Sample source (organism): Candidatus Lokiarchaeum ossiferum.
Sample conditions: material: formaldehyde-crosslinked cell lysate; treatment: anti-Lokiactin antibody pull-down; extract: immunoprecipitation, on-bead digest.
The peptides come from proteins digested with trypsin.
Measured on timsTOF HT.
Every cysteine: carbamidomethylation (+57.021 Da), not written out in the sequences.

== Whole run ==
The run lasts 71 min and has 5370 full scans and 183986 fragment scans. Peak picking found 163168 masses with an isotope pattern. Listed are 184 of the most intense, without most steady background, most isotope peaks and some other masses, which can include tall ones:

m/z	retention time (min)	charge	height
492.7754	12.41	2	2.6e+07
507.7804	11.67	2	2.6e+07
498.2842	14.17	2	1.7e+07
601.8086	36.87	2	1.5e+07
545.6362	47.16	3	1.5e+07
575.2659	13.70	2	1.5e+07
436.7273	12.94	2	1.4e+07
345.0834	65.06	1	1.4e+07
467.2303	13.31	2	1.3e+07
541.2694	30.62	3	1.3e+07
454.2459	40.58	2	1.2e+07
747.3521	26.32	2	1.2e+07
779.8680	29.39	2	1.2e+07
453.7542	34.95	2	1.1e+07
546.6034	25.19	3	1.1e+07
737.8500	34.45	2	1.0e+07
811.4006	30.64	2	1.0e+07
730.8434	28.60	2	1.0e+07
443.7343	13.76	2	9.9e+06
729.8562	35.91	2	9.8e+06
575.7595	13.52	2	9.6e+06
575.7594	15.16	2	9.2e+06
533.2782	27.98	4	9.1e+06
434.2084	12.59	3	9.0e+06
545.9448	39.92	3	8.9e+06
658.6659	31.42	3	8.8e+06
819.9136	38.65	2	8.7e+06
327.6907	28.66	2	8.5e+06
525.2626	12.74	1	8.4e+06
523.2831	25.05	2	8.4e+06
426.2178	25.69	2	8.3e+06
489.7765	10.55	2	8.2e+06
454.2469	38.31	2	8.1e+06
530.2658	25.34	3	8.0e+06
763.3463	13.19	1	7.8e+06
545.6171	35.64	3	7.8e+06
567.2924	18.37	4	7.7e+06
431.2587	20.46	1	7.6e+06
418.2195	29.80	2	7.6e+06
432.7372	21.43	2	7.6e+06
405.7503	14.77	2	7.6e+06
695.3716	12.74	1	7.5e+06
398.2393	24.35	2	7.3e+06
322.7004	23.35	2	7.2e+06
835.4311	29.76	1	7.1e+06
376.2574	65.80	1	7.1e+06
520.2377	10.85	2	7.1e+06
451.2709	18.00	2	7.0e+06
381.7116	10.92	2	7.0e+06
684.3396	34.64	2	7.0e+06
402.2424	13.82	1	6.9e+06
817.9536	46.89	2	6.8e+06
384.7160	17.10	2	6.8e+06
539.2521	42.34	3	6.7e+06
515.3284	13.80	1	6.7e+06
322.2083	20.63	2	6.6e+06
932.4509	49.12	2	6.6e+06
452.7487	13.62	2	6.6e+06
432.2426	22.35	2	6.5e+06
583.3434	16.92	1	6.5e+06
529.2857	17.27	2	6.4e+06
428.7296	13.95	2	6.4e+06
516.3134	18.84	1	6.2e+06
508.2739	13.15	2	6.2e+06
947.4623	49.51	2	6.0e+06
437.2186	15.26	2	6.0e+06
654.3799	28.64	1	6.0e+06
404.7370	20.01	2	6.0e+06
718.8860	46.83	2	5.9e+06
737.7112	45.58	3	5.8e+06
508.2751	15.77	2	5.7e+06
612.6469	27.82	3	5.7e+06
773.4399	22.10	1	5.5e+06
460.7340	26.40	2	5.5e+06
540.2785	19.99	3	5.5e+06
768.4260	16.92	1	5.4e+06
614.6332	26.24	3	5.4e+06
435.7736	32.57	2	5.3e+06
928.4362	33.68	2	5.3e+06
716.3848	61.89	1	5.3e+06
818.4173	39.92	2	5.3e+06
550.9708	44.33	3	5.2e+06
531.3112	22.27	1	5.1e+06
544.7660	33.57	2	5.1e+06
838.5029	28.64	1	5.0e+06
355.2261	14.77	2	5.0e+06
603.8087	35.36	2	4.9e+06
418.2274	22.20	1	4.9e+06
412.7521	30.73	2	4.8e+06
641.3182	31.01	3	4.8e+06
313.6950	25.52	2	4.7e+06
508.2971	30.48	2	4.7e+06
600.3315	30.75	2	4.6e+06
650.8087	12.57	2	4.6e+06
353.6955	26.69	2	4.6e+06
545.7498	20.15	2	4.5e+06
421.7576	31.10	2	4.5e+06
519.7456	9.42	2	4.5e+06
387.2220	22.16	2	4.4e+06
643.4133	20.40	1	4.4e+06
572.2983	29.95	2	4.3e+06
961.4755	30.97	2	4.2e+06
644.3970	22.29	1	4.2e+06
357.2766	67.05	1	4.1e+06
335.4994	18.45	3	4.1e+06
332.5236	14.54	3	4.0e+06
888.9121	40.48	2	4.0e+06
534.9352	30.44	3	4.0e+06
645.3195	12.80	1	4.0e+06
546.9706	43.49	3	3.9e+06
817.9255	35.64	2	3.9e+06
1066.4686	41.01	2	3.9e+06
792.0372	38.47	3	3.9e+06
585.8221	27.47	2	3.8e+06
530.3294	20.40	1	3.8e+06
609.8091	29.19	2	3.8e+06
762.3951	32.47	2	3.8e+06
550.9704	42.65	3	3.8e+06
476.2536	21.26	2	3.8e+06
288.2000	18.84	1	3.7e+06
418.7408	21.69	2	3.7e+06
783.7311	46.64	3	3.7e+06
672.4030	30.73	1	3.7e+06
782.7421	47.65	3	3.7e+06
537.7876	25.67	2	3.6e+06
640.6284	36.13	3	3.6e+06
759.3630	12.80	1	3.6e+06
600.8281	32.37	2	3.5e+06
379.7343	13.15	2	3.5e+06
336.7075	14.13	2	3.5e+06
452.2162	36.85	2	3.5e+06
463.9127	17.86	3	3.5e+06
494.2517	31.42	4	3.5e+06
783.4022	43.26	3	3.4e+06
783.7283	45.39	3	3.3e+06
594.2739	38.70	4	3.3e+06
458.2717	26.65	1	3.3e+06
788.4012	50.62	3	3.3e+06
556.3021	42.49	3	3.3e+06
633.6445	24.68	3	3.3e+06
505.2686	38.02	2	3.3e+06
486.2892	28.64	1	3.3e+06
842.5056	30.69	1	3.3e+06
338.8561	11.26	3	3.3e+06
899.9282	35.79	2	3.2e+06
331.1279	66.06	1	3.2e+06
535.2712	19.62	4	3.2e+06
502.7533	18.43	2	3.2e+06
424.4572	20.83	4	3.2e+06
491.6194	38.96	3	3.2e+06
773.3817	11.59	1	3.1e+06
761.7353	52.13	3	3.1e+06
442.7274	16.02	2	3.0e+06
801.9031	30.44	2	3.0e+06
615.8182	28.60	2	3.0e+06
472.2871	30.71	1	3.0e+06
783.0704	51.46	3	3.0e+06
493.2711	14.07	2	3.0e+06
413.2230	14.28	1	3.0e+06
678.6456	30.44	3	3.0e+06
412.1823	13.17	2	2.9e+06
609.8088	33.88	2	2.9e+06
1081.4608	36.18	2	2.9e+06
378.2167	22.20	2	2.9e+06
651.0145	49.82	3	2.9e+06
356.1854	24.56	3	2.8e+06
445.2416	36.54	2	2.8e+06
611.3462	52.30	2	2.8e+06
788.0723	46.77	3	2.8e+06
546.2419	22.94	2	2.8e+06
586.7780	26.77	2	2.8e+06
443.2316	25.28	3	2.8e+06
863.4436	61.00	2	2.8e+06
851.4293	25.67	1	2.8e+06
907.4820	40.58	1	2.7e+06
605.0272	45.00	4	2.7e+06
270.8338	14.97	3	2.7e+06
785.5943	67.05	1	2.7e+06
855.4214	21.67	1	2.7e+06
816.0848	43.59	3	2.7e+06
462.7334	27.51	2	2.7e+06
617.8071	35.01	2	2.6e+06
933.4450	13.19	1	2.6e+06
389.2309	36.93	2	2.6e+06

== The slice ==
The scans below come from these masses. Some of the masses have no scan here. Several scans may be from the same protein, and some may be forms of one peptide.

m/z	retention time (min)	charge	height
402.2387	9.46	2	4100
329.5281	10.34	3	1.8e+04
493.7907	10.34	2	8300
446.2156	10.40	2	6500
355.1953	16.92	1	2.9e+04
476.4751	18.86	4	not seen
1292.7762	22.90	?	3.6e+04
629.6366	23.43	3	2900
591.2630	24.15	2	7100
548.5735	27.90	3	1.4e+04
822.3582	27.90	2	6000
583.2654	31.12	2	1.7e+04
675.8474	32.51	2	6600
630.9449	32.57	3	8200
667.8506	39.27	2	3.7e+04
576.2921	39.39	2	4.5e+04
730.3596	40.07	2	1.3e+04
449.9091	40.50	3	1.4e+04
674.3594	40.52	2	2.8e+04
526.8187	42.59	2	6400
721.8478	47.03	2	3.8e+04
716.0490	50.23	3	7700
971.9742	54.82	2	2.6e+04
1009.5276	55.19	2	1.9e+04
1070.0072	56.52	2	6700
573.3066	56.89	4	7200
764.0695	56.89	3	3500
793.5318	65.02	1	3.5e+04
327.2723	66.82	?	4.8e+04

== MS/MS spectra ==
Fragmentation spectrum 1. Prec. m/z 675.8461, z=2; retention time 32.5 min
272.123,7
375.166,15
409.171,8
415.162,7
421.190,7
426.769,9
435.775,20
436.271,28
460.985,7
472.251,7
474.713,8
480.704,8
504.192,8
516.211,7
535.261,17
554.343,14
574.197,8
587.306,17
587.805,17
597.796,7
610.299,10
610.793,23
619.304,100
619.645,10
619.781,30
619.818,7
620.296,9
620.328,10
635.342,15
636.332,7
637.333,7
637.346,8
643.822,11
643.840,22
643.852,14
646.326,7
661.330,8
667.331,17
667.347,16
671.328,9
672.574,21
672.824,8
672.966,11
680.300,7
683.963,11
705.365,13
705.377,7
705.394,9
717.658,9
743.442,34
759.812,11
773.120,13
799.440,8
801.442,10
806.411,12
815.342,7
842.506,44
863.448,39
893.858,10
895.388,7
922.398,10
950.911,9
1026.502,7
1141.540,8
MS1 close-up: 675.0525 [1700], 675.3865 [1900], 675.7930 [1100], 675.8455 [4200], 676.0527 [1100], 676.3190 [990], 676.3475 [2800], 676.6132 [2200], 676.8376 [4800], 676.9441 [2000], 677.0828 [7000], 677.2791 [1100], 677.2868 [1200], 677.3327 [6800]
Fragment matches: 535.261 -> y4 | 705.377 -> y6 | 806.411 -> y7 | 863.448 -> y8 | 1026.502 -> y9 | 619.304 -> y11^2 | 646.326 -> b6 | 799.440 -> y8-64 | 587.306 -> y11-64^2 | 610.299 -> y11-18^2 | 610.793 -> y11-17^2 | 667.331 -> precursor-17^2 | 375.166 -> int(PNY) | 587.805 -> y11-64^2 M+1
Proposed peptide: IPNYGTAVNVM[Oxidation]R
Certainty: 99%
Source protein: pyruvate, phosphate dikinase (NEF87_001511, A0ABY6HRP1)

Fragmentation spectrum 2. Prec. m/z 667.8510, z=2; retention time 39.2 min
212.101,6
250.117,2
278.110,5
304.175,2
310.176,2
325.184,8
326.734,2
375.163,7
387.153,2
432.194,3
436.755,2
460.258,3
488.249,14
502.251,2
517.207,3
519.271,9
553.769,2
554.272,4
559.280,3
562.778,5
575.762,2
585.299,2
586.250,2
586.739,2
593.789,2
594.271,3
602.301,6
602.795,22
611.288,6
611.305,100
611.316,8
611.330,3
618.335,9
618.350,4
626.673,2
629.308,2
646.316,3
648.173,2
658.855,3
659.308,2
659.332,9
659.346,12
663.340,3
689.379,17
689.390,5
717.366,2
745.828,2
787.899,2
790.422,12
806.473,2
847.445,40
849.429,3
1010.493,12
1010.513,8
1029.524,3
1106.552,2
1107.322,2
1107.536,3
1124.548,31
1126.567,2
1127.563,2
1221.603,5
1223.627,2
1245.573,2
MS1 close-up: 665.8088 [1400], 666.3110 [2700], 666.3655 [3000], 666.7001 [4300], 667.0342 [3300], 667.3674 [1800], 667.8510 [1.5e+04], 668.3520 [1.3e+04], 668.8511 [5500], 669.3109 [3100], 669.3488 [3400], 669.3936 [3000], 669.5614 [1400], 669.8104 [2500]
Compared with scan 1, the neutral mass is about 15.99 Da lighter. Shared peaks include that scan's b6. Moved by the same mass: that scan's y4 to 519.271, y6 to 689.379, y7 to 790.422, y8 to 847.445, y9 to 1010.513.
Fragment matches: 519.271 -> y4 | 618.335 -> y5 | 689.379 -> y6 | 790.422 -> y7 | 847.445 -> y8 | 1010.513 -> y9 | 1124.548 -> y10 | 562.778 -> y10^2 | 1221.603 -> y11 | 611.305 -> y11^2 | 325.184 -> b3 | 488.249 -> b4 | 646.316 -> b6 | 1029.524 -> b10 | 1106.552 -> y10-18 | 553.769 -> y10-18^2 | 554.272 -> y10-17^2 | 602.301 -> y11-18^2 | 602.795 -> y11-17^2 | 460.258 -> a4 | 659.332 -> precursor-17^2 | 212.101 -> int(PN) | 250.117 -> int(NY-28) | 278.110 -> int(NY) | 375.163 -> int(PNY)
Proposed peptide: IPNYGTAVNVMR
Certainty: 99%
Source protein: pyruvate, phosphate dikinase (NEF87_001511, A0ABY6HRP1)

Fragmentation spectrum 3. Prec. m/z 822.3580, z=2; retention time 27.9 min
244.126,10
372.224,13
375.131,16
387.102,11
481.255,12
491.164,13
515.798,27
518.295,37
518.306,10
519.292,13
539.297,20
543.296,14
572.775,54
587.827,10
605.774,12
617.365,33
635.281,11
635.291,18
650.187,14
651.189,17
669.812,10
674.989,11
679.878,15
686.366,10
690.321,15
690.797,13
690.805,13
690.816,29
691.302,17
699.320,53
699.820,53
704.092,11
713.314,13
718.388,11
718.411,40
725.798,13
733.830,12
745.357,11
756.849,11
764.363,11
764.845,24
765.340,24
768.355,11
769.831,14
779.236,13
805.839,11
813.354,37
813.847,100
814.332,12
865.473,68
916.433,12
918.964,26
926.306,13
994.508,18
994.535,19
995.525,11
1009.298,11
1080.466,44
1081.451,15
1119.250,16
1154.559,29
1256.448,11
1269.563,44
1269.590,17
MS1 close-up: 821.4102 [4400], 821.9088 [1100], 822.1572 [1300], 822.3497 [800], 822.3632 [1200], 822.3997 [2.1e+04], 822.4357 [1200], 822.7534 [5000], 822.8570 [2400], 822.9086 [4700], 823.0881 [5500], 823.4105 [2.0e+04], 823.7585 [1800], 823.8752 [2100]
Fragment matches: 518.295 -> y4 | 617.365 -> y5 | 718.411 -> y6 | 865.473 -> y7 | 994.508 -> y8 | 1154.559 -> y9 | 1269.590 -> y10 | 635.291 -> y10^2 | 699.320 -> y11^2 | 764.845 -> y12^2 | 375.131 -> b3 | 650.187 -> b5 | 779.236 -> b6 | 926.306 -> b7 | 372.224 -> y3-17 | 690.321 -> y11-18^2 | 690.805 -> y11-17^2 | 813.354 -> precursor-18^2 | 813.847 -> precursor-17^2 | 691.302 -> y11-17^2 M+1 | 699.820 -> y11^2 M+1 | 765.340 -> y12^2 M+1
Proposed peptide: DMQDCEFTVENKK
Certainty: 99%
Source protein: pyruvate, phosphate dikinase (NEF87_001511, A0ABY6HRP1)

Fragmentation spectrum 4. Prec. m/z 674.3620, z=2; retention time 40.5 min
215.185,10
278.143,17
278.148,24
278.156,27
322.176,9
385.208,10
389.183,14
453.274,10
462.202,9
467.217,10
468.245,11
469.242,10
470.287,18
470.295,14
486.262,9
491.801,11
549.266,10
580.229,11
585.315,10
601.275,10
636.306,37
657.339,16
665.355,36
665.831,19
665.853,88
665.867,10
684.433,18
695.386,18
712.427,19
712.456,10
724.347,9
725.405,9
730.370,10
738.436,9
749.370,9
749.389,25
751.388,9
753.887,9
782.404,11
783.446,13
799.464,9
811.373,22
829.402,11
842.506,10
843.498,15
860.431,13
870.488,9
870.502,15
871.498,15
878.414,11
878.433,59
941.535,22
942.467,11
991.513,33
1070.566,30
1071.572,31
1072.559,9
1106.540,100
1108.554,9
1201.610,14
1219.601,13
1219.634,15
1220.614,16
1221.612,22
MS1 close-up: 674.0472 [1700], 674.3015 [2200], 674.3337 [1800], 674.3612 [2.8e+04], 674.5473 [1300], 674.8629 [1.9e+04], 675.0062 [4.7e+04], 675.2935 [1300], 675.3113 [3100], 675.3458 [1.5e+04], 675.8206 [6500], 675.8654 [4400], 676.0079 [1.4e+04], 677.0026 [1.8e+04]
Fragment matches: 278.156 -> y2 | 549.266 -> y5 | 636.306 -> y6 | 749.389 -> y7 | 878.433 -> y8 | 991.513 -> y9 | 1106.540 -> y10 | 1219.634 -> y11 | 470.295 -> b4 | 712.427 -> b6 | 799.464 -> b7 | 870.488 -> b8 | 941.535 -> b9 | 1070.566 -> b10 | 1201.610 -> b11 | 389.183 -> y3-18 | 860.431 -> y8-18 | 453.274 -> b4-17 | 695.386 -> b6-17 | 684.433 -> a6 | 842.506 -> a8 | 665.355 -> precursor-18^2 | 665.853 -> precursor-17^2 | 1071.572 -> b10 M+1
Proposed peptide: KLDIELSAAEMK
Certainty: 99%
Source protein: pyruvate, phosphate dikinase (NEF87_001511, A0ABY6HRP1)

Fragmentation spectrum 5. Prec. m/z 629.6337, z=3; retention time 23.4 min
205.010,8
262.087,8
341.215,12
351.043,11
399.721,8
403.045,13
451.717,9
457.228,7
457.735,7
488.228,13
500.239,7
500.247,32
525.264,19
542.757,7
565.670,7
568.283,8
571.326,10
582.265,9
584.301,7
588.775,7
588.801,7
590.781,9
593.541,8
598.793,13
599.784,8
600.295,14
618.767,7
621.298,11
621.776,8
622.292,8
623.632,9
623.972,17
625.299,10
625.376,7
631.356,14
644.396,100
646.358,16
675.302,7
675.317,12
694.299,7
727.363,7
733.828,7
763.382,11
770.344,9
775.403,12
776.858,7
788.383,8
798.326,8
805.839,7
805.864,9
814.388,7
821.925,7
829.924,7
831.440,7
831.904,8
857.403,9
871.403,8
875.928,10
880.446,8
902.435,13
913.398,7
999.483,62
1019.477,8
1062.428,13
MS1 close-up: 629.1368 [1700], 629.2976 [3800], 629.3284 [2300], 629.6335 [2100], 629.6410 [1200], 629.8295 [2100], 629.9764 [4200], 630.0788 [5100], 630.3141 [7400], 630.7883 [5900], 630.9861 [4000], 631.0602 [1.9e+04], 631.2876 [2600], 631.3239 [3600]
Fragment matches: 646.358 -> y6 | 775.403 -> y7 | 525.264 -> y9^2 | 625.299 -> y11^2 | 831.904 -> y14^2 | 488.228 -> b8^2 | 457.228 -> b4-18 | 623.632 -> precursor-18^3 | 623.972 -> precursor-18^3 M+1
Proposed peptide: HSLHYAEHHEMPSALK
Certainty: 90%
Source protein: pyruvate, phosphate dikinase (NEF87_001511, A0ABY6HRP1)

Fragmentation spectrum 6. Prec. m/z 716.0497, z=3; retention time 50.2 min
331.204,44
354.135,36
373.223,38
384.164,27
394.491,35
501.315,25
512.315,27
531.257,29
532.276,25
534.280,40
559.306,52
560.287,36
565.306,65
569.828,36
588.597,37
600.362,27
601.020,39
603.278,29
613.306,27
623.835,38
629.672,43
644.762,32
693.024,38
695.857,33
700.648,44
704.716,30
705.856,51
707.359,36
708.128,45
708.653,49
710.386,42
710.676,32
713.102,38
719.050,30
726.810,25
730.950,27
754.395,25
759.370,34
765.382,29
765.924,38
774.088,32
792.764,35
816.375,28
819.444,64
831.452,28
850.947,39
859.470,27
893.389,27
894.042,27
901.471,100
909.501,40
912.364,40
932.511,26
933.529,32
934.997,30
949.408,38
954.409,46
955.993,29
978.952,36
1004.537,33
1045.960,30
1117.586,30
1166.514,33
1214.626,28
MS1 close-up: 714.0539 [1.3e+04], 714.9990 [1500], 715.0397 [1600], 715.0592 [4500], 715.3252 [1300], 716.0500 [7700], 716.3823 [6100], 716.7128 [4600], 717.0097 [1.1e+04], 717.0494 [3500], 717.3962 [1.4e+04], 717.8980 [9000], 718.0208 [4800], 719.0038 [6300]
Fragment matches: 331.204 -> y3 | 501.315 -> y5 | 901.471 -> y9 | 1214.626 -> y12 | 373.223 -> b3 | 819.444 -> b7 | 932.511 -> b8 | 1117.586 -> b10 | 559.306 -> b10^2 | 707.359 -> b13-18^2 | 765.382 -> b14-17^2 | 710.386 -> precursor-17^3
Proposed peptide: KIMGEFLINAQGEDVVAGVR
Certainty: 90%
Source protein: pyruvate, phosphate dikinase (NEF87_001511, A0ABY6HRP1)

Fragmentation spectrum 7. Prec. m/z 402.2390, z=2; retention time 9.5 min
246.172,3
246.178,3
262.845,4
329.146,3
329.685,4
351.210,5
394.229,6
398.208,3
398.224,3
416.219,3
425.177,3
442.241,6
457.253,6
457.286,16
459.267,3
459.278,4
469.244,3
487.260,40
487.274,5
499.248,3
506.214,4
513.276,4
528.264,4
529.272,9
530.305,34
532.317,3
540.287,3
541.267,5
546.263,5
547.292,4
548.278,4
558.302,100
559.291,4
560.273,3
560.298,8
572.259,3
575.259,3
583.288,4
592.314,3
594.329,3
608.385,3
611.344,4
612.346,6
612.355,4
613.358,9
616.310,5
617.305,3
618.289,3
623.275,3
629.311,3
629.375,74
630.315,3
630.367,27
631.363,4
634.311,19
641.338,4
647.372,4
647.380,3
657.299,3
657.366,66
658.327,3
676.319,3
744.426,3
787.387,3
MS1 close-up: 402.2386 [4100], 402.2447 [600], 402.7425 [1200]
Fragment matches: 246.178 -> y2 | 647.372 -> y7 | 416.219 -> b4 | 487.260 -> b5 | 558.302 -> b6 | 657.366 -> b7 | 398.208 -> b4-18 | 469.244 -> b5-18 | 540.287 -> b6-18 | 541.267 -> b6-17 | 459.267 -> a5 | 530.305 -> a6 | 629.375 -> a7
Proposed peptide: RTASAAVK
Certainty: 95%
Source protein: pyruvate, phosphate dikinase (NEF87_001511, A0ABY6HRP1)

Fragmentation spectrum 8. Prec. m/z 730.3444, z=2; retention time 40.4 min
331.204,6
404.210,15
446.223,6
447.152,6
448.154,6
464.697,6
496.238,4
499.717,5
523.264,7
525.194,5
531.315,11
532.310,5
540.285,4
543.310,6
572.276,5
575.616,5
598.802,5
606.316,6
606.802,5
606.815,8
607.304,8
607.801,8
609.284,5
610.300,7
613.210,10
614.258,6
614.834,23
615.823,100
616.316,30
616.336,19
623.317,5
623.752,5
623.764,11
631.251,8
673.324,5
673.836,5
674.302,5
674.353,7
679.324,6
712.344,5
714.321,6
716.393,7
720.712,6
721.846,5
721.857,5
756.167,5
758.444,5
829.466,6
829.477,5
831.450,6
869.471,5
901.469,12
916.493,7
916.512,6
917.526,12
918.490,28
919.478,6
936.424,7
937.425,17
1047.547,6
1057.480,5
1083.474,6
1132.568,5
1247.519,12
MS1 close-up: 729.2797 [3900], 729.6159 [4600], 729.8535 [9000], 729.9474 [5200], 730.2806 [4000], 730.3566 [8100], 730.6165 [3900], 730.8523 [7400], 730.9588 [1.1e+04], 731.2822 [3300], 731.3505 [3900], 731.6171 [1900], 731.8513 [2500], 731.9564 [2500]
Fragment matches: 331.204 -> y3 | 446.223 -> y4 | 936.424 -> y8 | 1083.474 -> y9 | 623.764 -> y10^2 | 523.264 -> b4 | 937.425 -> y8 M+1
Proposed peptide: IVYM[Oxidation]FDEVDPSK selected as M+1
Certainty: 65%
Source protein: pyruvate, phosphate dikinase (NEF87_001511, A0ABY6HRP1), if the peptide is right

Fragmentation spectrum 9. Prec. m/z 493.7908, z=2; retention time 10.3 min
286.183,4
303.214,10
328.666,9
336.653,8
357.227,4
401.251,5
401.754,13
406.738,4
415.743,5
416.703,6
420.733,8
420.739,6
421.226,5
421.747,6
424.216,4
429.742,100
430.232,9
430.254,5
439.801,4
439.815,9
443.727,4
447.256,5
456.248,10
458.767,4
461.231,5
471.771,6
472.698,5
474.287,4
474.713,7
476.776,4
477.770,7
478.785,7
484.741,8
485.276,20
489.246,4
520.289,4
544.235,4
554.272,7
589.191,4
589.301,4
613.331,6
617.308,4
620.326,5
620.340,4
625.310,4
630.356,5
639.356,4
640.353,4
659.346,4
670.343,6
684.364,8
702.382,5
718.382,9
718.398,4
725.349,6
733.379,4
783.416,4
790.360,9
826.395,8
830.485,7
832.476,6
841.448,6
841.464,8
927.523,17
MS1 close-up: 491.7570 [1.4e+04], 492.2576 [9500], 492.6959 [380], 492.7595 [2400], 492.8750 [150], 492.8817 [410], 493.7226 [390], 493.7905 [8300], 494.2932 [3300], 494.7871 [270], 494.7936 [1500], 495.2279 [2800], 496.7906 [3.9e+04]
Fragment matches: 303.214 -> y2 | 630.356 -> y5 | 830.485 -> y7 | 415.743 -> y7^2 | 357.227 -> b3 | 684.364 -> b6 | 420.739 -> b7^2 | 286.183 -> y2-17 | 613.331 -> y5-17 | 406.738 -> y7-18^2 | 485.276 -> precursor-17^2
Proposed peptide: RISPTERK
Certainty: 85%
Source protein: pyruvate, phosphate dikinase (NEF87_001511, A0ABY6HRP1)

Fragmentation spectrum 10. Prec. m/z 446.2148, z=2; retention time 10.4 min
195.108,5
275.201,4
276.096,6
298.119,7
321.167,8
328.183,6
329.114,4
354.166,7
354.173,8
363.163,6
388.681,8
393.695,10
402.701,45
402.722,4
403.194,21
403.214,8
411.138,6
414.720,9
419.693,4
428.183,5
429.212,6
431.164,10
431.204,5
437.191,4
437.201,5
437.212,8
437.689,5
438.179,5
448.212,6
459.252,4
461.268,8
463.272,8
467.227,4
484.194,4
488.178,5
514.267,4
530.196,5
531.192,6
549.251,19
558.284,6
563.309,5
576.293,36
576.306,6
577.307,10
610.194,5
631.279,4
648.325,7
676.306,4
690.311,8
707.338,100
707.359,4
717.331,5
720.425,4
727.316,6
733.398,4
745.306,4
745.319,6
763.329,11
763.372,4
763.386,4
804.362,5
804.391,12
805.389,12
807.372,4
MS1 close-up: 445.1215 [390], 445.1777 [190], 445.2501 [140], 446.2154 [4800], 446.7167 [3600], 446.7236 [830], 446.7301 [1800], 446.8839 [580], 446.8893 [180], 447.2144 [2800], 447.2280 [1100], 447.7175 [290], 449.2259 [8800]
Fragment matches: 461.268 -> y4 | 576.293 -> y5 | 707.338 -> y6 | 354.173 -> y6^2 | 804.391 -> y7 | 402.701 -> y7^2 | 431.164 -> b4 | 488.178 -> b5 | 745.319 -> b7 | 558.284 -> y5-18 | 690.311 -> y6-17 | 393.695 -> y7-18^2 | 298.119 -> b3-18 | 727.316 -> b7-18 | 437.212 -> precursor-18^2 | 805.389 -> y7 M+1
Proposed peptide: SPMDGEKK
Certainty: 99%
Source protein: pyruvate, phosphate dikinase (NEF87_001511, A0ABY6HRP1)

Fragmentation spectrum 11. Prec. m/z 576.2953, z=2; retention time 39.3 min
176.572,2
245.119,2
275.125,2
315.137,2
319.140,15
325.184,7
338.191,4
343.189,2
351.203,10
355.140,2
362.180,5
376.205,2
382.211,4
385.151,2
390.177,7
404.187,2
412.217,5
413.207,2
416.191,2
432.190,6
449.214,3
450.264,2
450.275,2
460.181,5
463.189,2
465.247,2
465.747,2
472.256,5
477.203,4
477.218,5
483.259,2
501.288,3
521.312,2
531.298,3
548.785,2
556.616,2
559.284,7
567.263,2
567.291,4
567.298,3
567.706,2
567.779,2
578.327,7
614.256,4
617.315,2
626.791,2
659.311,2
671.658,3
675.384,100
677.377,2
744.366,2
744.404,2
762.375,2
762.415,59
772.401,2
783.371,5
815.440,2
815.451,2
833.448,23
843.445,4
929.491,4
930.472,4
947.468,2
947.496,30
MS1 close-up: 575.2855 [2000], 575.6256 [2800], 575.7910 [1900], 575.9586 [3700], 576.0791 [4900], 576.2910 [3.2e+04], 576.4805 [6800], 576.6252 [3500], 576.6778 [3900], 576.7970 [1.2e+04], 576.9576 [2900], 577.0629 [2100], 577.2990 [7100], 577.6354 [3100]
Fragment matches: 351.203 -> y3 | 450.275 -> y4 | 521.312 -> y5 | 578.327 -> y6 | 675.384 -> y7 | 338.191 -> y7^2 | 762.415 -> y8 | 833.448 -> y9 | 947.496 -> y10 | 319.140 -> b3 | 390.177 -> b4 | 477.203 -> b5 | 744.404 -> y8-18 | 815.440 -> y9-18 | 929.491 -> y10-18 | 930.472 -> y10-17 | 465.247 -> y10-18^2 | 465.747 -> y10-17^2 | 460.181 -> b5-17 | 614.256 -> b7-17 | 783.371 -> b9-18 | 362.180 -> a4 | 449.214 -> a5 | 567.291 -> precursor-18^2 | 567.779 -> precursor-17^2 | 472.256 -> int(PGAVF)
Proposed peptide: GFNASPGAVFGK
Certainty: 99%
Source protein: pyruvate, phosphate dikinase (NEF87_001511, A0ABY6HRP1)

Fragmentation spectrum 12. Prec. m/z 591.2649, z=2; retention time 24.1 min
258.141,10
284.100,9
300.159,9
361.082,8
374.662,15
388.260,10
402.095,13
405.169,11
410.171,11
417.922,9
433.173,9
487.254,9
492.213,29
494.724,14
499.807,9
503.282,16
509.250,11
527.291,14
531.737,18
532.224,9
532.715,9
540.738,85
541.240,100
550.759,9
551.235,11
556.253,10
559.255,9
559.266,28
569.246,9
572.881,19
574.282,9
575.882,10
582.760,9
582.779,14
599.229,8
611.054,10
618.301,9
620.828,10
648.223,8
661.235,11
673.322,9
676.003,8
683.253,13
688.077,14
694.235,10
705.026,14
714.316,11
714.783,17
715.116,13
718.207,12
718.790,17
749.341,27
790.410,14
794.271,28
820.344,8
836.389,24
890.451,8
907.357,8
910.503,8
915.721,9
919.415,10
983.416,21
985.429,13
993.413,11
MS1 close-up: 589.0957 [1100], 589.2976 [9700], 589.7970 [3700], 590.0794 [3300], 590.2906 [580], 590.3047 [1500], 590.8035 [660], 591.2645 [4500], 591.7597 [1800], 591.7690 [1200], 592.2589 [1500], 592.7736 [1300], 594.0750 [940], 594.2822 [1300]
Fragment matches: 388.260 -> y3 | 503.282 -> y4 | 618.301 -> y5 | 749.341 -> y6 | 836.389 -> y7 | 983.416 -> y8 | 492.213 -> y8^2 | 540.738 -> y9^2 | 433.173 -> b4 | 794.271 -> b7 | 907.357 -> b8 | 258.141 -> y2-17 | 919.415 -> y8-64 | 531.737 -> y9-18^2 | 532.224 -> y9-17^2 | 661.235 -> b6-18 | 559.266 -> precursor-64^2 | 582.760 -> precursor-17^2 | 541.240 -> y9^2 M+1
Proposed peptide: TPM[Oxidation]SMDDLQK
Certainty: 99%
Source protein: pyruvate, phosphate dikinase (NEF87_001511, A0ABY6HRP1)

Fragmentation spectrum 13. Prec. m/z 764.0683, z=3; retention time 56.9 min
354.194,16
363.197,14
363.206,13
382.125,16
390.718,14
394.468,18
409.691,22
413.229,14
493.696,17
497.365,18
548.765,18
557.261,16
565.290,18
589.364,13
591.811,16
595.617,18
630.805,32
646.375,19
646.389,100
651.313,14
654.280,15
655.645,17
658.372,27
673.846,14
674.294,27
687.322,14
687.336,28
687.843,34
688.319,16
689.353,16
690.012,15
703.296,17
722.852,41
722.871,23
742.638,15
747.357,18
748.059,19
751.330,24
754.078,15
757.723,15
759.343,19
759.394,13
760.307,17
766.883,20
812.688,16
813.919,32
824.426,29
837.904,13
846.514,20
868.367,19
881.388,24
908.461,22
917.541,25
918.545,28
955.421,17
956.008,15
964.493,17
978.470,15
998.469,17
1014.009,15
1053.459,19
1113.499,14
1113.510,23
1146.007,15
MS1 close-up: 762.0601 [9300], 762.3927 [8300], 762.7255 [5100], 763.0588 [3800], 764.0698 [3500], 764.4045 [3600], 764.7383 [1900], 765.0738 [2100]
Fragment matches: 363.197 -> y3 | 589.364 -> y5 | 646.389 -> y6 | 846.514 -> y8 | 917.541 -> y9 | 658.372 -> y13^2 | 565.290 -> b10^2 | 630.805 -> b11^2 | 687.336 -> b12^2 | 722.852 -> b13^2 | 813.919 -> b15-18^2 | 956.008 -> b18-17^2 | 687.843 -> b12^2 M+1 | 918.545 -> y9 M+1
Proposed peptide: KETKPEDFPGMIASIGILTSR
Certainty: 90%
Source protein: pyruvate, phosphate dikinase (NEF87_001511, A0ABY6HRP1)

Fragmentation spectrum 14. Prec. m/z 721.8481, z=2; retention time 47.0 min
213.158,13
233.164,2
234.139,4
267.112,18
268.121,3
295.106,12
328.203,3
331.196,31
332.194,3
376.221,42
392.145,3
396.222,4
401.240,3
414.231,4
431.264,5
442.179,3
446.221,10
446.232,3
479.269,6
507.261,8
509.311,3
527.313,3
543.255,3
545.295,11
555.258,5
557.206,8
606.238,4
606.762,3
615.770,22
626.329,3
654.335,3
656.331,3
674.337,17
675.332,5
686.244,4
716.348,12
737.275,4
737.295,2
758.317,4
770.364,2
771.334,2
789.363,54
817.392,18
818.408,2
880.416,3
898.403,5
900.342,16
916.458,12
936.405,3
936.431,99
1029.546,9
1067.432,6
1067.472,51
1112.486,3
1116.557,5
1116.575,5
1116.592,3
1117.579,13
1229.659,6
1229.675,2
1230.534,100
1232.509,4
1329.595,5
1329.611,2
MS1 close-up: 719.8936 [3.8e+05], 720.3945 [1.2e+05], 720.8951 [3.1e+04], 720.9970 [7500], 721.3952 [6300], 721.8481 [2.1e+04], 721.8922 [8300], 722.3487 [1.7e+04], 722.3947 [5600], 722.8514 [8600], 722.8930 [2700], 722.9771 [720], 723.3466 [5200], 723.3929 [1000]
Fragment matches: 331.196 -> y3 | 446.221 -> y4 | 545.295 -> y5 | 674.337 -> y6 | 789.363 -> y7 | 936.431 -> y8 | 1067.472 -> y9 | 1230.534 -> y10 | 615.770 -> y10^2 | 1329.611 -> y11 | 213.158 -> b2 | 376.221 -> b3 | 507.261 -> b4 | 654.335 -> b5 | 898.403 -> b7 | 1112.486 -> b9 | 656.331 -> y6-18 | 606.762 -> y10-18^2 | 479.269 -> a4 | 392.145 -> int(FDE) | 442.179 -> int(YMF) | 557.206 -> int(YMFD)
Proposed peptide: IVYMFDEVDPSK
Certainty: 99%
Source protein: pyruvate, phosphate dikinase (NEF87_001511, A0ABY6HRP1)

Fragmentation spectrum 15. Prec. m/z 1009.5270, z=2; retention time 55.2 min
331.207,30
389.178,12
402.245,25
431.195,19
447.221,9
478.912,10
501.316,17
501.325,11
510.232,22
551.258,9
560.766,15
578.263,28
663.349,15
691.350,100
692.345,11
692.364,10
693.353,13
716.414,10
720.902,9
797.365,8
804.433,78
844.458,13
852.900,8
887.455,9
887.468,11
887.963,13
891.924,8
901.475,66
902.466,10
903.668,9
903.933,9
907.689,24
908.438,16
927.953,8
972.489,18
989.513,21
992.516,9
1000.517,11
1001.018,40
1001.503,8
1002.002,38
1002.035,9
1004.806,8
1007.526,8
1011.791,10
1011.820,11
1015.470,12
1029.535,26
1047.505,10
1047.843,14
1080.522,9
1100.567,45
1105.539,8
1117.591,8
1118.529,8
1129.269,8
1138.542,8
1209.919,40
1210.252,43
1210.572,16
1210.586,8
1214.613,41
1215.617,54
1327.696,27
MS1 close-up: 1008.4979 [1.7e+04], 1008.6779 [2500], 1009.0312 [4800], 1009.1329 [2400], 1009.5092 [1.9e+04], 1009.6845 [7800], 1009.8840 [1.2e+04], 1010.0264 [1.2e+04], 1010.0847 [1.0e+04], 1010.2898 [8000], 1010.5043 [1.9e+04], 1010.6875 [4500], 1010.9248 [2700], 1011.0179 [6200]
Relative to scan 6, the neutral mass is about 128.09 Da lighter. Recurring here: scan 6's y3, y5, y9 and y12. Moved by the same mass: scan 6's b7 to 691.350 (b6 here), b8 to 804.433 (b7 here), b10 to 989.513 (b9 here).
Fragment matches: 331.207 -> y3 | 402.245 -> y4 | 501.316 -> y5 | 844.458 -> y8 | 901.475 -> y9 | 1029.535 -> y10 | 1100.567 -> y11 | 1214.613 -> y12 | 1327.696 -> y13 | 720.902 -> y14^2 | 887.455 -> y17^2 | 431.195 -> b4 | 578.263 -> b5 | 691.350 -> b6 | 804.433 -> b7 | 989.513 -> b9 | 972.489 -> b9-17 | 1000.517 -> precursor-18^2 | 1001.018 -> precursor-17^2 | 447.221 -> int(GEFL) | 887.963 -> y17^2 M+1 | 1215.617 -> y12 M+1
Proposed peptide: IMGEFLINAQGEDVVAGVR
Certainty: 99%
Source protein: pyruvate, phosphate dikinase (NEF87_001511, A0ABY6HRP1)

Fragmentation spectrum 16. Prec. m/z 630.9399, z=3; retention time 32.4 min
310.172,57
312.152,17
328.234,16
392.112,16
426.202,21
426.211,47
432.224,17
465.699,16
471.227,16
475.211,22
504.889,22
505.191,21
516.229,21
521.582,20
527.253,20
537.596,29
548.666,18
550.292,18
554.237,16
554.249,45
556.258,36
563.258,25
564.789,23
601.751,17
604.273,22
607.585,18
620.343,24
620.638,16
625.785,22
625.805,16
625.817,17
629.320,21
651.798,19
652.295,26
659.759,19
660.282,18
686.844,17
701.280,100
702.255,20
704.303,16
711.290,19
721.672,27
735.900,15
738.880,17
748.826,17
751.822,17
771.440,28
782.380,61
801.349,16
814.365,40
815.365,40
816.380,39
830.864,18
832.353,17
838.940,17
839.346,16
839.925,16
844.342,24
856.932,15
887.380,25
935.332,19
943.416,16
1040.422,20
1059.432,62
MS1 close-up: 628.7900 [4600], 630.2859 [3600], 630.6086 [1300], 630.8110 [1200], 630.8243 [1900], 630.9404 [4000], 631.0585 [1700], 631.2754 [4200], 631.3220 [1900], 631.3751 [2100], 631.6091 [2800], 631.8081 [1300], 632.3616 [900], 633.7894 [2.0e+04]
Fragment matches: 310.172 -> y2 | 554.249 -> y4 | 701.280 -> y5 | 814.365 -> y6 | 943.416 -> y7 | 830.864 -> y13^2 | 1040.422 -> y8-18 | 426.211 -> b4-18 | 652.295 -> b6-18 | 815.365 -> b7-18 | 465.699 -> b8-18^2 | 1059.432 -> b9-18 | 660.282 -> b11-18^2 | 392.112 -> int(M[Oxidation]ED) | 505.191 -> int(EPYD)
Proposed peptide: ETGREPYDEIM[Oxidation]EDYK
Certainty: 90%
Source protein: pyruvate, phosphate dikinase (NEF87_001511, A0ABY6HRP1)

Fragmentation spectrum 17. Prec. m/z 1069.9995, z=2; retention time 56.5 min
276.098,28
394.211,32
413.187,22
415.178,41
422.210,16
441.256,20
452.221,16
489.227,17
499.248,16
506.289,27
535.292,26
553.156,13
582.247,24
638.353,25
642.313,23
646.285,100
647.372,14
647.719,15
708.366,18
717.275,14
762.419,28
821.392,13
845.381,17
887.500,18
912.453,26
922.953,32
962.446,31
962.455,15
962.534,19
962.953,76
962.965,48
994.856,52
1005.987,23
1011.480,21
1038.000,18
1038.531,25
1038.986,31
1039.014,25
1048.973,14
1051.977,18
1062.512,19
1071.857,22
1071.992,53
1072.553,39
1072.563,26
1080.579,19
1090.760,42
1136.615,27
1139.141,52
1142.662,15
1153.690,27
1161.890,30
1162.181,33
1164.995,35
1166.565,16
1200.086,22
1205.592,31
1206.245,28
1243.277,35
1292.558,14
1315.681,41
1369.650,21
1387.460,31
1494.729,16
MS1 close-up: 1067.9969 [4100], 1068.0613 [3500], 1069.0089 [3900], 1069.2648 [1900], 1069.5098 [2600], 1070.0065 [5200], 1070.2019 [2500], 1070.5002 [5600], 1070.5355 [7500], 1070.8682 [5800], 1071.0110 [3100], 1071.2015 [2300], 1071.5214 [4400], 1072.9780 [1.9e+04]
Fragment matches: 422.210 -> y4 | 535.292 -> y5 | 762.419 -> y7 | 962.534 -> y9 | 962.455 -> y18^2 | 499.248 -> b6 | 646.285 -> b7 | 394.211 -> b5-18 | 1038.000 -> precursor-64^2
Proposed peptide: SGAPVSM[Oxidation]PGMMDTVLNLGMSK
Certainty: 75%
Could also be: SGAPVSMPGMM[Oxidation]DTVLNLGMSK (5%); SGAPVSMPGM[Oxidation]MDTVLNLGMSK (5%)
Source protein: pyruvate, phosphate dikinase (NEF87_001511, A0ABY6HRP1)

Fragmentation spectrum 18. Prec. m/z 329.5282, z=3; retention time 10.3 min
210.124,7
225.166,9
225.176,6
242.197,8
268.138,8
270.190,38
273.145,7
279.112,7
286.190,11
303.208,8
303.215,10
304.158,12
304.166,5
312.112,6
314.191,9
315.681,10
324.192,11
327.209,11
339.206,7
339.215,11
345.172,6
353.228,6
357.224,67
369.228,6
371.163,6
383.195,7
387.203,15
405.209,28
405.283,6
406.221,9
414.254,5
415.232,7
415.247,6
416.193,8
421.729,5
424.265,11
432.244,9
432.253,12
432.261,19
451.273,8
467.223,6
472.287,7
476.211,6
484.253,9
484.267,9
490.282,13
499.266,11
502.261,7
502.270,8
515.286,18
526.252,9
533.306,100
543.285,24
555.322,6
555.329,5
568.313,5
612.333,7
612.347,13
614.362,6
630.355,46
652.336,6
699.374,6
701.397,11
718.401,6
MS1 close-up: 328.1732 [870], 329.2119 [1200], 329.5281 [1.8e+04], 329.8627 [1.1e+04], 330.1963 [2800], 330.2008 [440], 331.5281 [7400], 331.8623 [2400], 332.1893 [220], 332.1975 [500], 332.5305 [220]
Same neutral mass as scan 9, in a different charge state and at about the same time. The peaks in common include that scan's b3, y2 and y5.
Fragment matches: 303.215 -> y2 | 432.253 -> y3 | 533.306 -> y4 | 630.355 -> y5 | 315.681 -> y5^2 | 270.190 -> b2 | 357.224 -> b3 | 555.322 -> b5 | 286.190 -> y2-17 | 414.254 -> y3-18 | 415.232 -> y3-17 | 515.286 -> y4-18 | 612.347 -> y5-18 | 699.374 -> y6-18 | 339.215 -> b3-18 | 242.197 -> a2 | 484.253 -> int(PTER)
Proposed peptide: RISPTERK
Certainty: 99%
Source protein: pyruvate, phosphate dikinase (NEF87_001511, A0ABY6HRP1)

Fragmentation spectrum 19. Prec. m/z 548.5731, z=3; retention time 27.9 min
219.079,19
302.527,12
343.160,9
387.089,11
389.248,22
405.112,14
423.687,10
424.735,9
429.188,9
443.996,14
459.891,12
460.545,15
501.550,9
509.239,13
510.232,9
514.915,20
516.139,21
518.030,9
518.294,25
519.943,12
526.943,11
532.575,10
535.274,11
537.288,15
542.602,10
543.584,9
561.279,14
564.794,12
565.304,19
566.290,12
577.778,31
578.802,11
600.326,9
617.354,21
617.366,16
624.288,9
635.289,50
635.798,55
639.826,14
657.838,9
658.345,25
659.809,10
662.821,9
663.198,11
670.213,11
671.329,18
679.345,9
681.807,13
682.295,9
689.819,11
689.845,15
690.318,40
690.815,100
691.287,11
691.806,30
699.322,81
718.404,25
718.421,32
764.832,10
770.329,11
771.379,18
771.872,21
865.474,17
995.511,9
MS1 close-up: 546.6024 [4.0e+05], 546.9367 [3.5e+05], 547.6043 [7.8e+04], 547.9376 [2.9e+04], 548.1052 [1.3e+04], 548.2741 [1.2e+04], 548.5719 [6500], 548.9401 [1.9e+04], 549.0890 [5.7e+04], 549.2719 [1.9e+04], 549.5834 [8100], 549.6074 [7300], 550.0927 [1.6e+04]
The same neutral mass as scan 3, at another charge and at about the same time. The peaks in common include that scan's y4, y5, y6, y7, y10^2, y11^2 and y12^2.
Fragment matches: 389.248 -> y3 | 518.294 -> y4 | 617.366 -> y5 | 718.404 -> y6 | 865.474 -> y7 | 577.778 -> y9^2 | 635.289 -> y10^2 | 699.322 -> y11^2 | 764.832 -> y12^2 | 600.326 -> y5-17 | 424.735 -> y7-17^2 | 690.318 -> y11-18^2 | 690.815 -> y11-17^2 | 219.079 -> a2 | 343.160 -> int(VEN)
Proposed peptide: DMQDCEFTVENKK
Certainty: 99%
Source protein: pyruvate, phosphate dikinase (NEF87_001511, A0ABY6HRP1)

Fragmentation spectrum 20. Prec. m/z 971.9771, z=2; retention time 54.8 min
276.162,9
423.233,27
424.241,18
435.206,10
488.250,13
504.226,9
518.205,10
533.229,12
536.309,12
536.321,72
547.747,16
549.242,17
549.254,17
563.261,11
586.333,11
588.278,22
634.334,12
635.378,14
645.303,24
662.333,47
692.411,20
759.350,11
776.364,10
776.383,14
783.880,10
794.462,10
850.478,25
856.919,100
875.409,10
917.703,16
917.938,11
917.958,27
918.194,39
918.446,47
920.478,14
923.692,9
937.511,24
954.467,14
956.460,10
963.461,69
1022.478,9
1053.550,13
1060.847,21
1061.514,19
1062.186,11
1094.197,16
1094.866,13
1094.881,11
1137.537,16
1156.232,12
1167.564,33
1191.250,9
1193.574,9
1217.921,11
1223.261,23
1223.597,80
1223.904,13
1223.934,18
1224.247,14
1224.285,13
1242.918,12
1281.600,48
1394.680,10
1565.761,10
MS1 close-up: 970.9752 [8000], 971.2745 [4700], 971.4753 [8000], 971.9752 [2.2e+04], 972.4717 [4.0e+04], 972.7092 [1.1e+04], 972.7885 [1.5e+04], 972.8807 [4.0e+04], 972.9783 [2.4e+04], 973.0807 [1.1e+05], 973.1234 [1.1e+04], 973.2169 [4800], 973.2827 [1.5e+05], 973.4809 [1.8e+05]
Fragment matches: 276.162 -> y2 | 423.233 -> y3 | 536.321 -> y4 | 635.378 -> y5 | 692.411 -> y6 | 850.478 -> y8 | 937.511 -> y9 | 1167.564 -> y11 | 1281.600 -> y12 | 1394.680 -> y13 | 1565.761 -> y15 | 856.919 -> y16^2 | 435.206 -> b4 | 549.254 -> b5 | 662.333 -> b6 | 776.383 -> b7 | 920.478 -> y9-17 | 645.303 -> b6-17 | 759.350 -> b7-17 | 634.334 -> a6 | 963.461 -> precursor-17^2
Proposed peptide: MVFGNLNDDSGTGVLFTR
Certainty: 99%
Source protein: pyruvate, phosphate dikinase (NEF87_001511, A0ABY6HRP1)

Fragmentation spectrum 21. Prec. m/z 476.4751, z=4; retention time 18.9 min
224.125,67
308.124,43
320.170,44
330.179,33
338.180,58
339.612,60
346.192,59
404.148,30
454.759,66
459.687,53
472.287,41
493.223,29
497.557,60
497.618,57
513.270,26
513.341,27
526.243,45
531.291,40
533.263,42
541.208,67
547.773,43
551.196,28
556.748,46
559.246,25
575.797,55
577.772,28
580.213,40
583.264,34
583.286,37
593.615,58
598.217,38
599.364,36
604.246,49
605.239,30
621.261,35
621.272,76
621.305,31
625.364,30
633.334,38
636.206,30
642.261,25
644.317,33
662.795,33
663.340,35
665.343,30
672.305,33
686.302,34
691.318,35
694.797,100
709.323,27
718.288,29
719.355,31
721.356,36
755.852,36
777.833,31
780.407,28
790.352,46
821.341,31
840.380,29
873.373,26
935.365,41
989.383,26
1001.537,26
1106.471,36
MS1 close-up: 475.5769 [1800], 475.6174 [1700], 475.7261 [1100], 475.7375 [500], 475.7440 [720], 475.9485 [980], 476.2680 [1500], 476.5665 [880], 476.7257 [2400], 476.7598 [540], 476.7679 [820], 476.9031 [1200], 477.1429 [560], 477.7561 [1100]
Fragment matches: 533.263 -> y9^2 | 338.180 -> b3 | 709.323 -> b6 | 556.748 -> b9^2 | 621.272 -> b10^2 | 694.797 -> b11^2 | 320.170 -> b3-18 | 691.318 -> b6-18 | 777.833 -> b13-18^2
Proposed peptide: HSLHYAEHHEM[Oxidation]PSALK
Certainty: 85%
Source protein: pyruvate, phosphate dikinase (NEF87_001511, A0ABY6HRP1)

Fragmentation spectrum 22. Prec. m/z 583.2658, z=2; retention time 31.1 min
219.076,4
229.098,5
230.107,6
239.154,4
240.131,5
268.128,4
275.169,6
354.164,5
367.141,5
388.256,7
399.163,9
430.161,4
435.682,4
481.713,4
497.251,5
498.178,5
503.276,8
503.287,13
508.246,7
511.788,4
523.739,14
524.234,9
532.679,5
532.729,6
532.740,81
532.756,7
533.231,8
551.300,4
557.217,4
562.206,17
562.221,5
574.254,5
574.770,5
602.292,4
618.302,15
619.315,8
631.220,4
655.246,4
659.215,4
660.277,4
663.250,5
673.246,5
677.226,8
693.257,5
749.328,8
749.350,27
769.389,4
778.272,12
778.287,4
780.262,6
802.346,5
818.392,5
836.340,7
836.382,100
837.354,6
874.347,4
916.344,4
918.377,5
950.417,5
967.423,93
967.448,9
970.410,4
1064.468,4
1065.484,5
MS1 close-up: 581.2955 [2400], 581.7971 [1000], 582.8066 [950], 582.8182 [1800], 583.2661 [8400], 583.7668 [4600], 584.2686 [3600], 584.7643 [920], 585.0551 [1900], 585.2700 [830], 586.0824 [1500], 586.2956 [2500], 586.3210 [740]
Compared with scan 12, the neutral mass is about 16.00 Da lighter. The peaks in common include scan 12's y3, y4, y5, y6 and y7. Shifted by that mass, divided by the ion's charge: scan 12's b7 to 778.272, y8 to 967.423, y9^2 to 532.740.
Fragment matches: 275.169 -> y2 | 388.256 -> y3 | 503.287 -> y4 | 618.302 -> y5 | 749.350 -> y6 | 836.382 -> y7 | 967.423 -> y8 | 1064.468 -> y9 | 532.740 -> y9^2 | 663.250 -> b6 | 778.272 -> b7 | 523.739 -> y9-18^2 | 524.234 -> y9-17^2 | 399.163 -> b4-18 | 574.254 -> precursor-18^2 | 677.226 -> int(PMSMDD)
Proposed peptide: TPMSMDDLQK
Certainty: 99%
Source protein: pyruvate, phosphate dikinase (NEF87_001511, A0ABY6HRP1)

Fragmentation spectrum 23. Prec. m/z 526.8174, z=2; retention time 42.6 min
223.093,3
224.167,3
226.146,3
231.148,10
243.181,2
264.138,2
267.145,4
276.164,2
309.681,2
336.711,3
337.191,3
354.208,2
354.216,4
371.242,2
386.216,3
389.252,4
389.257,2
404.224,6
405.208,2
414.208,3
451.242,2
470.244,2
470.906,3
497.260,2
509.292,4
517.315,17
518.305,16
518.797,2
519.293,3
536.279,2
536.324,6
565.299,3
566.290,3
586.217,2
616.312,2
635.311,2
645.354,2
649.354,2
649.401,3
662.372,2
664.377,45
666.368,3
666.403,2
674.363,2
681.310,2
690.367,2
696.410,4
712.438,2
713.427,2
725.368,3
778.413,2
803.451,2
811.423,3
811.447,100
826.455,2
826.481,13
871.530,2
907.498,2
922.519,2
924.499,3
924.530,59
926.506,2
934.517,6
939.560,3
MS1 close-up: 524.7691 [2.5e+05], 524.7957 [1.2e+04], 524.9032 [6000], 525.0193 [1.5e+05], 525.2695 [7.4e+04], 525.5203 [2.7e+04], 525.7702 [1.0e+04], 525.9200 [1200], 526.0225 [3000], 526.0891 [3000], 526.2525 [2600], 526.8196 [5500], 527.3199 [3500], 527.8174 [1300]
Fragment matches: 276.164 -> y2 | 404.224 -> y3 | 517.315 -> y4 | 664.377 -> y5 | 811.447 -> y6 | 924.530 -> y7 | 389.257 -> b3 | 536.324 -> b4 | 649.401 -> b5 | 386.216 -> y3-18 | 907.498 -> y7-17 | 371.242 -> b3-18 | 519.293 -> b4-17 | 518.305 -> precursor-17^2
Proposed peptide: KLFFLQTR
Certainty: 99%
Source protein: pyruvate, phosphate dikinase (NEF87_001511, A0ABY6HRP1)

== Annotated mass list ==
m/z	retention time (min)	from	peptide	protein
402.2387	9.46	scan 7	RTASAAVK	pyruvate, phosphate dikinase (A0ABY6HRP1)
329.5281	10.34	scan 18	RISPTERK	pyruvate, phosphate dikinase (A0ABY6HRP1)
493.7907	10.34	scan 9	RISPTERK	pyruvate, phosphate dikinase (A0ABY6HRP1)
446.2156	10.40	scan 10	SPMDGEKK	pyruvate, phosphate dikinase (A0ABY6HRP1)
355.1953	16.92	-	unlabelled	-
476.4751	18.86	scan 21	HSLHYAEHHEM[Oxidation]PSALK	pyruvate, phosphate dikinase (A0ABY6HRP1)
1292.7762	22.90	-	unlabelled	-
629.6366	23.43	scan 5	HSLHYAEHHEMPSALK	pyruvate, phosphate dikinase (A0ABY6HRP1)
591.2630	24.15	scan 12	TPM[Oxidation]SMDDLQK	pyruvate, phosphate dikinase (A0ABY6HRP1)
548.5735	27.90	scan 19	DMQDCEFTVENKK	pyruvate, phosphate dikinase (A0ABY6HRP1)
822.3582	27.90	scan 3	DMQDCEFTVENKK	pyruvate, phosphate dikinase (A0ABY6HRP1)
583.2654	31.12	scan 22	TPMSMDDLQK	pyruvate, phosphate dikinase (A0ABY6HRP1)
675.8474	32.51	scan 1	IPNYGTAVNVM[Oxidation]R	pyruvate, phosphate dikinase (A0ABY6HRP1)
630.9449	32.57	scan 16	ETGREPYDEIM[Oxidation]EDYK	pyruvate, phosphate dikinase (A0ABY6HRP1)
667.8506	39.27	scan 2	IPNYGTAVNVMR	pyruvate, phosphate dikinase (A0ABY6HRP1)
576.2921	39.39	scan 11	GFNASPGAVFGK	pyruvate, phosphate dikinase (A0ABY6HRP1)
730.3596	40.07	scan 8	IVYM[Oxidation]FDEVDPSK selected as M+1 (uncertain)	pyruvate, phosphate dikinase (A0ABY6HRP1), if the peptide is right
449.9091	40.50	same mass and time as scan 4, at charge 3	KLDIELSAAEMK	pyruvate, phosphate dikinase (A0ABY6HRP1)
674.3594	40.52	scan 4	KLDIELSAAEMK	pyruvate, phosphate dikinase (A0ABY6HRP1)
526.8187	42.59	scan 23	KLFFLQTR	pyruvate, phosphate dikinase (A0ABY6HRP1)
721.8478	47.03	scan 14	IVYMFDEVDPSK	pyruvate, phosphate dikinase (A0ABY6HRP1)
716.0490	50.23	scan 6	KIMGEFLINAQGEDVVAGVR	pyruvate, phosphate dikinase (A0ABY6HRP1)
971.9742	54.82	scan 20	MVFGNLNDDSGTGVLFTR	pyruvate, phosphate dikinase (A0ABY6HRP1)
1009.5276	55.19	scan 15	IMGEFLINAQGEDVVAGVR	pyruvate, phosphate dikinase (A0ABY6HRP1)
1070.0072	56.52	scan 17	SGAPVSM[Oxidation]PGMMDTVLNLGMSK (site uncertain)	pyruvate, phosphate dikinase (A0ABY6HRP1)
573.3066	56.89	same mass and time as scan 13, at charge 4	KETKPEDFPGMIASIGILTSR	pyruvate, phosphate dikinase (A0ABY6HRP1)
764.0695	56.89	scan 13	KETKPEDFPGMIASIGILTSR	pyruvate, phosphate dikinase (A0ABY6HRP1)
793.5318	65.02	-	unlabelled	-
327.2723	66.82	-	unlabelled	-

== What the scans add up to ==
- Scans 1, 2, 3, 4, 5, 6, 7, 9, 10, 11, 12, 13, 14, 15, 16, 17, 18, 19, 20, 21, 22 and 23: 17 peptides of pyruvate, phosphate dikinase (NEF87_001511, A0ABY6HRP1). These scans cover residues 6-17, 55-70, 101-121, 152-166, 172-183, 234-300, 322-341, 345-352, 384-391, 397-408 and 431-451 of its 894 residues. Scan 8 may belong here too.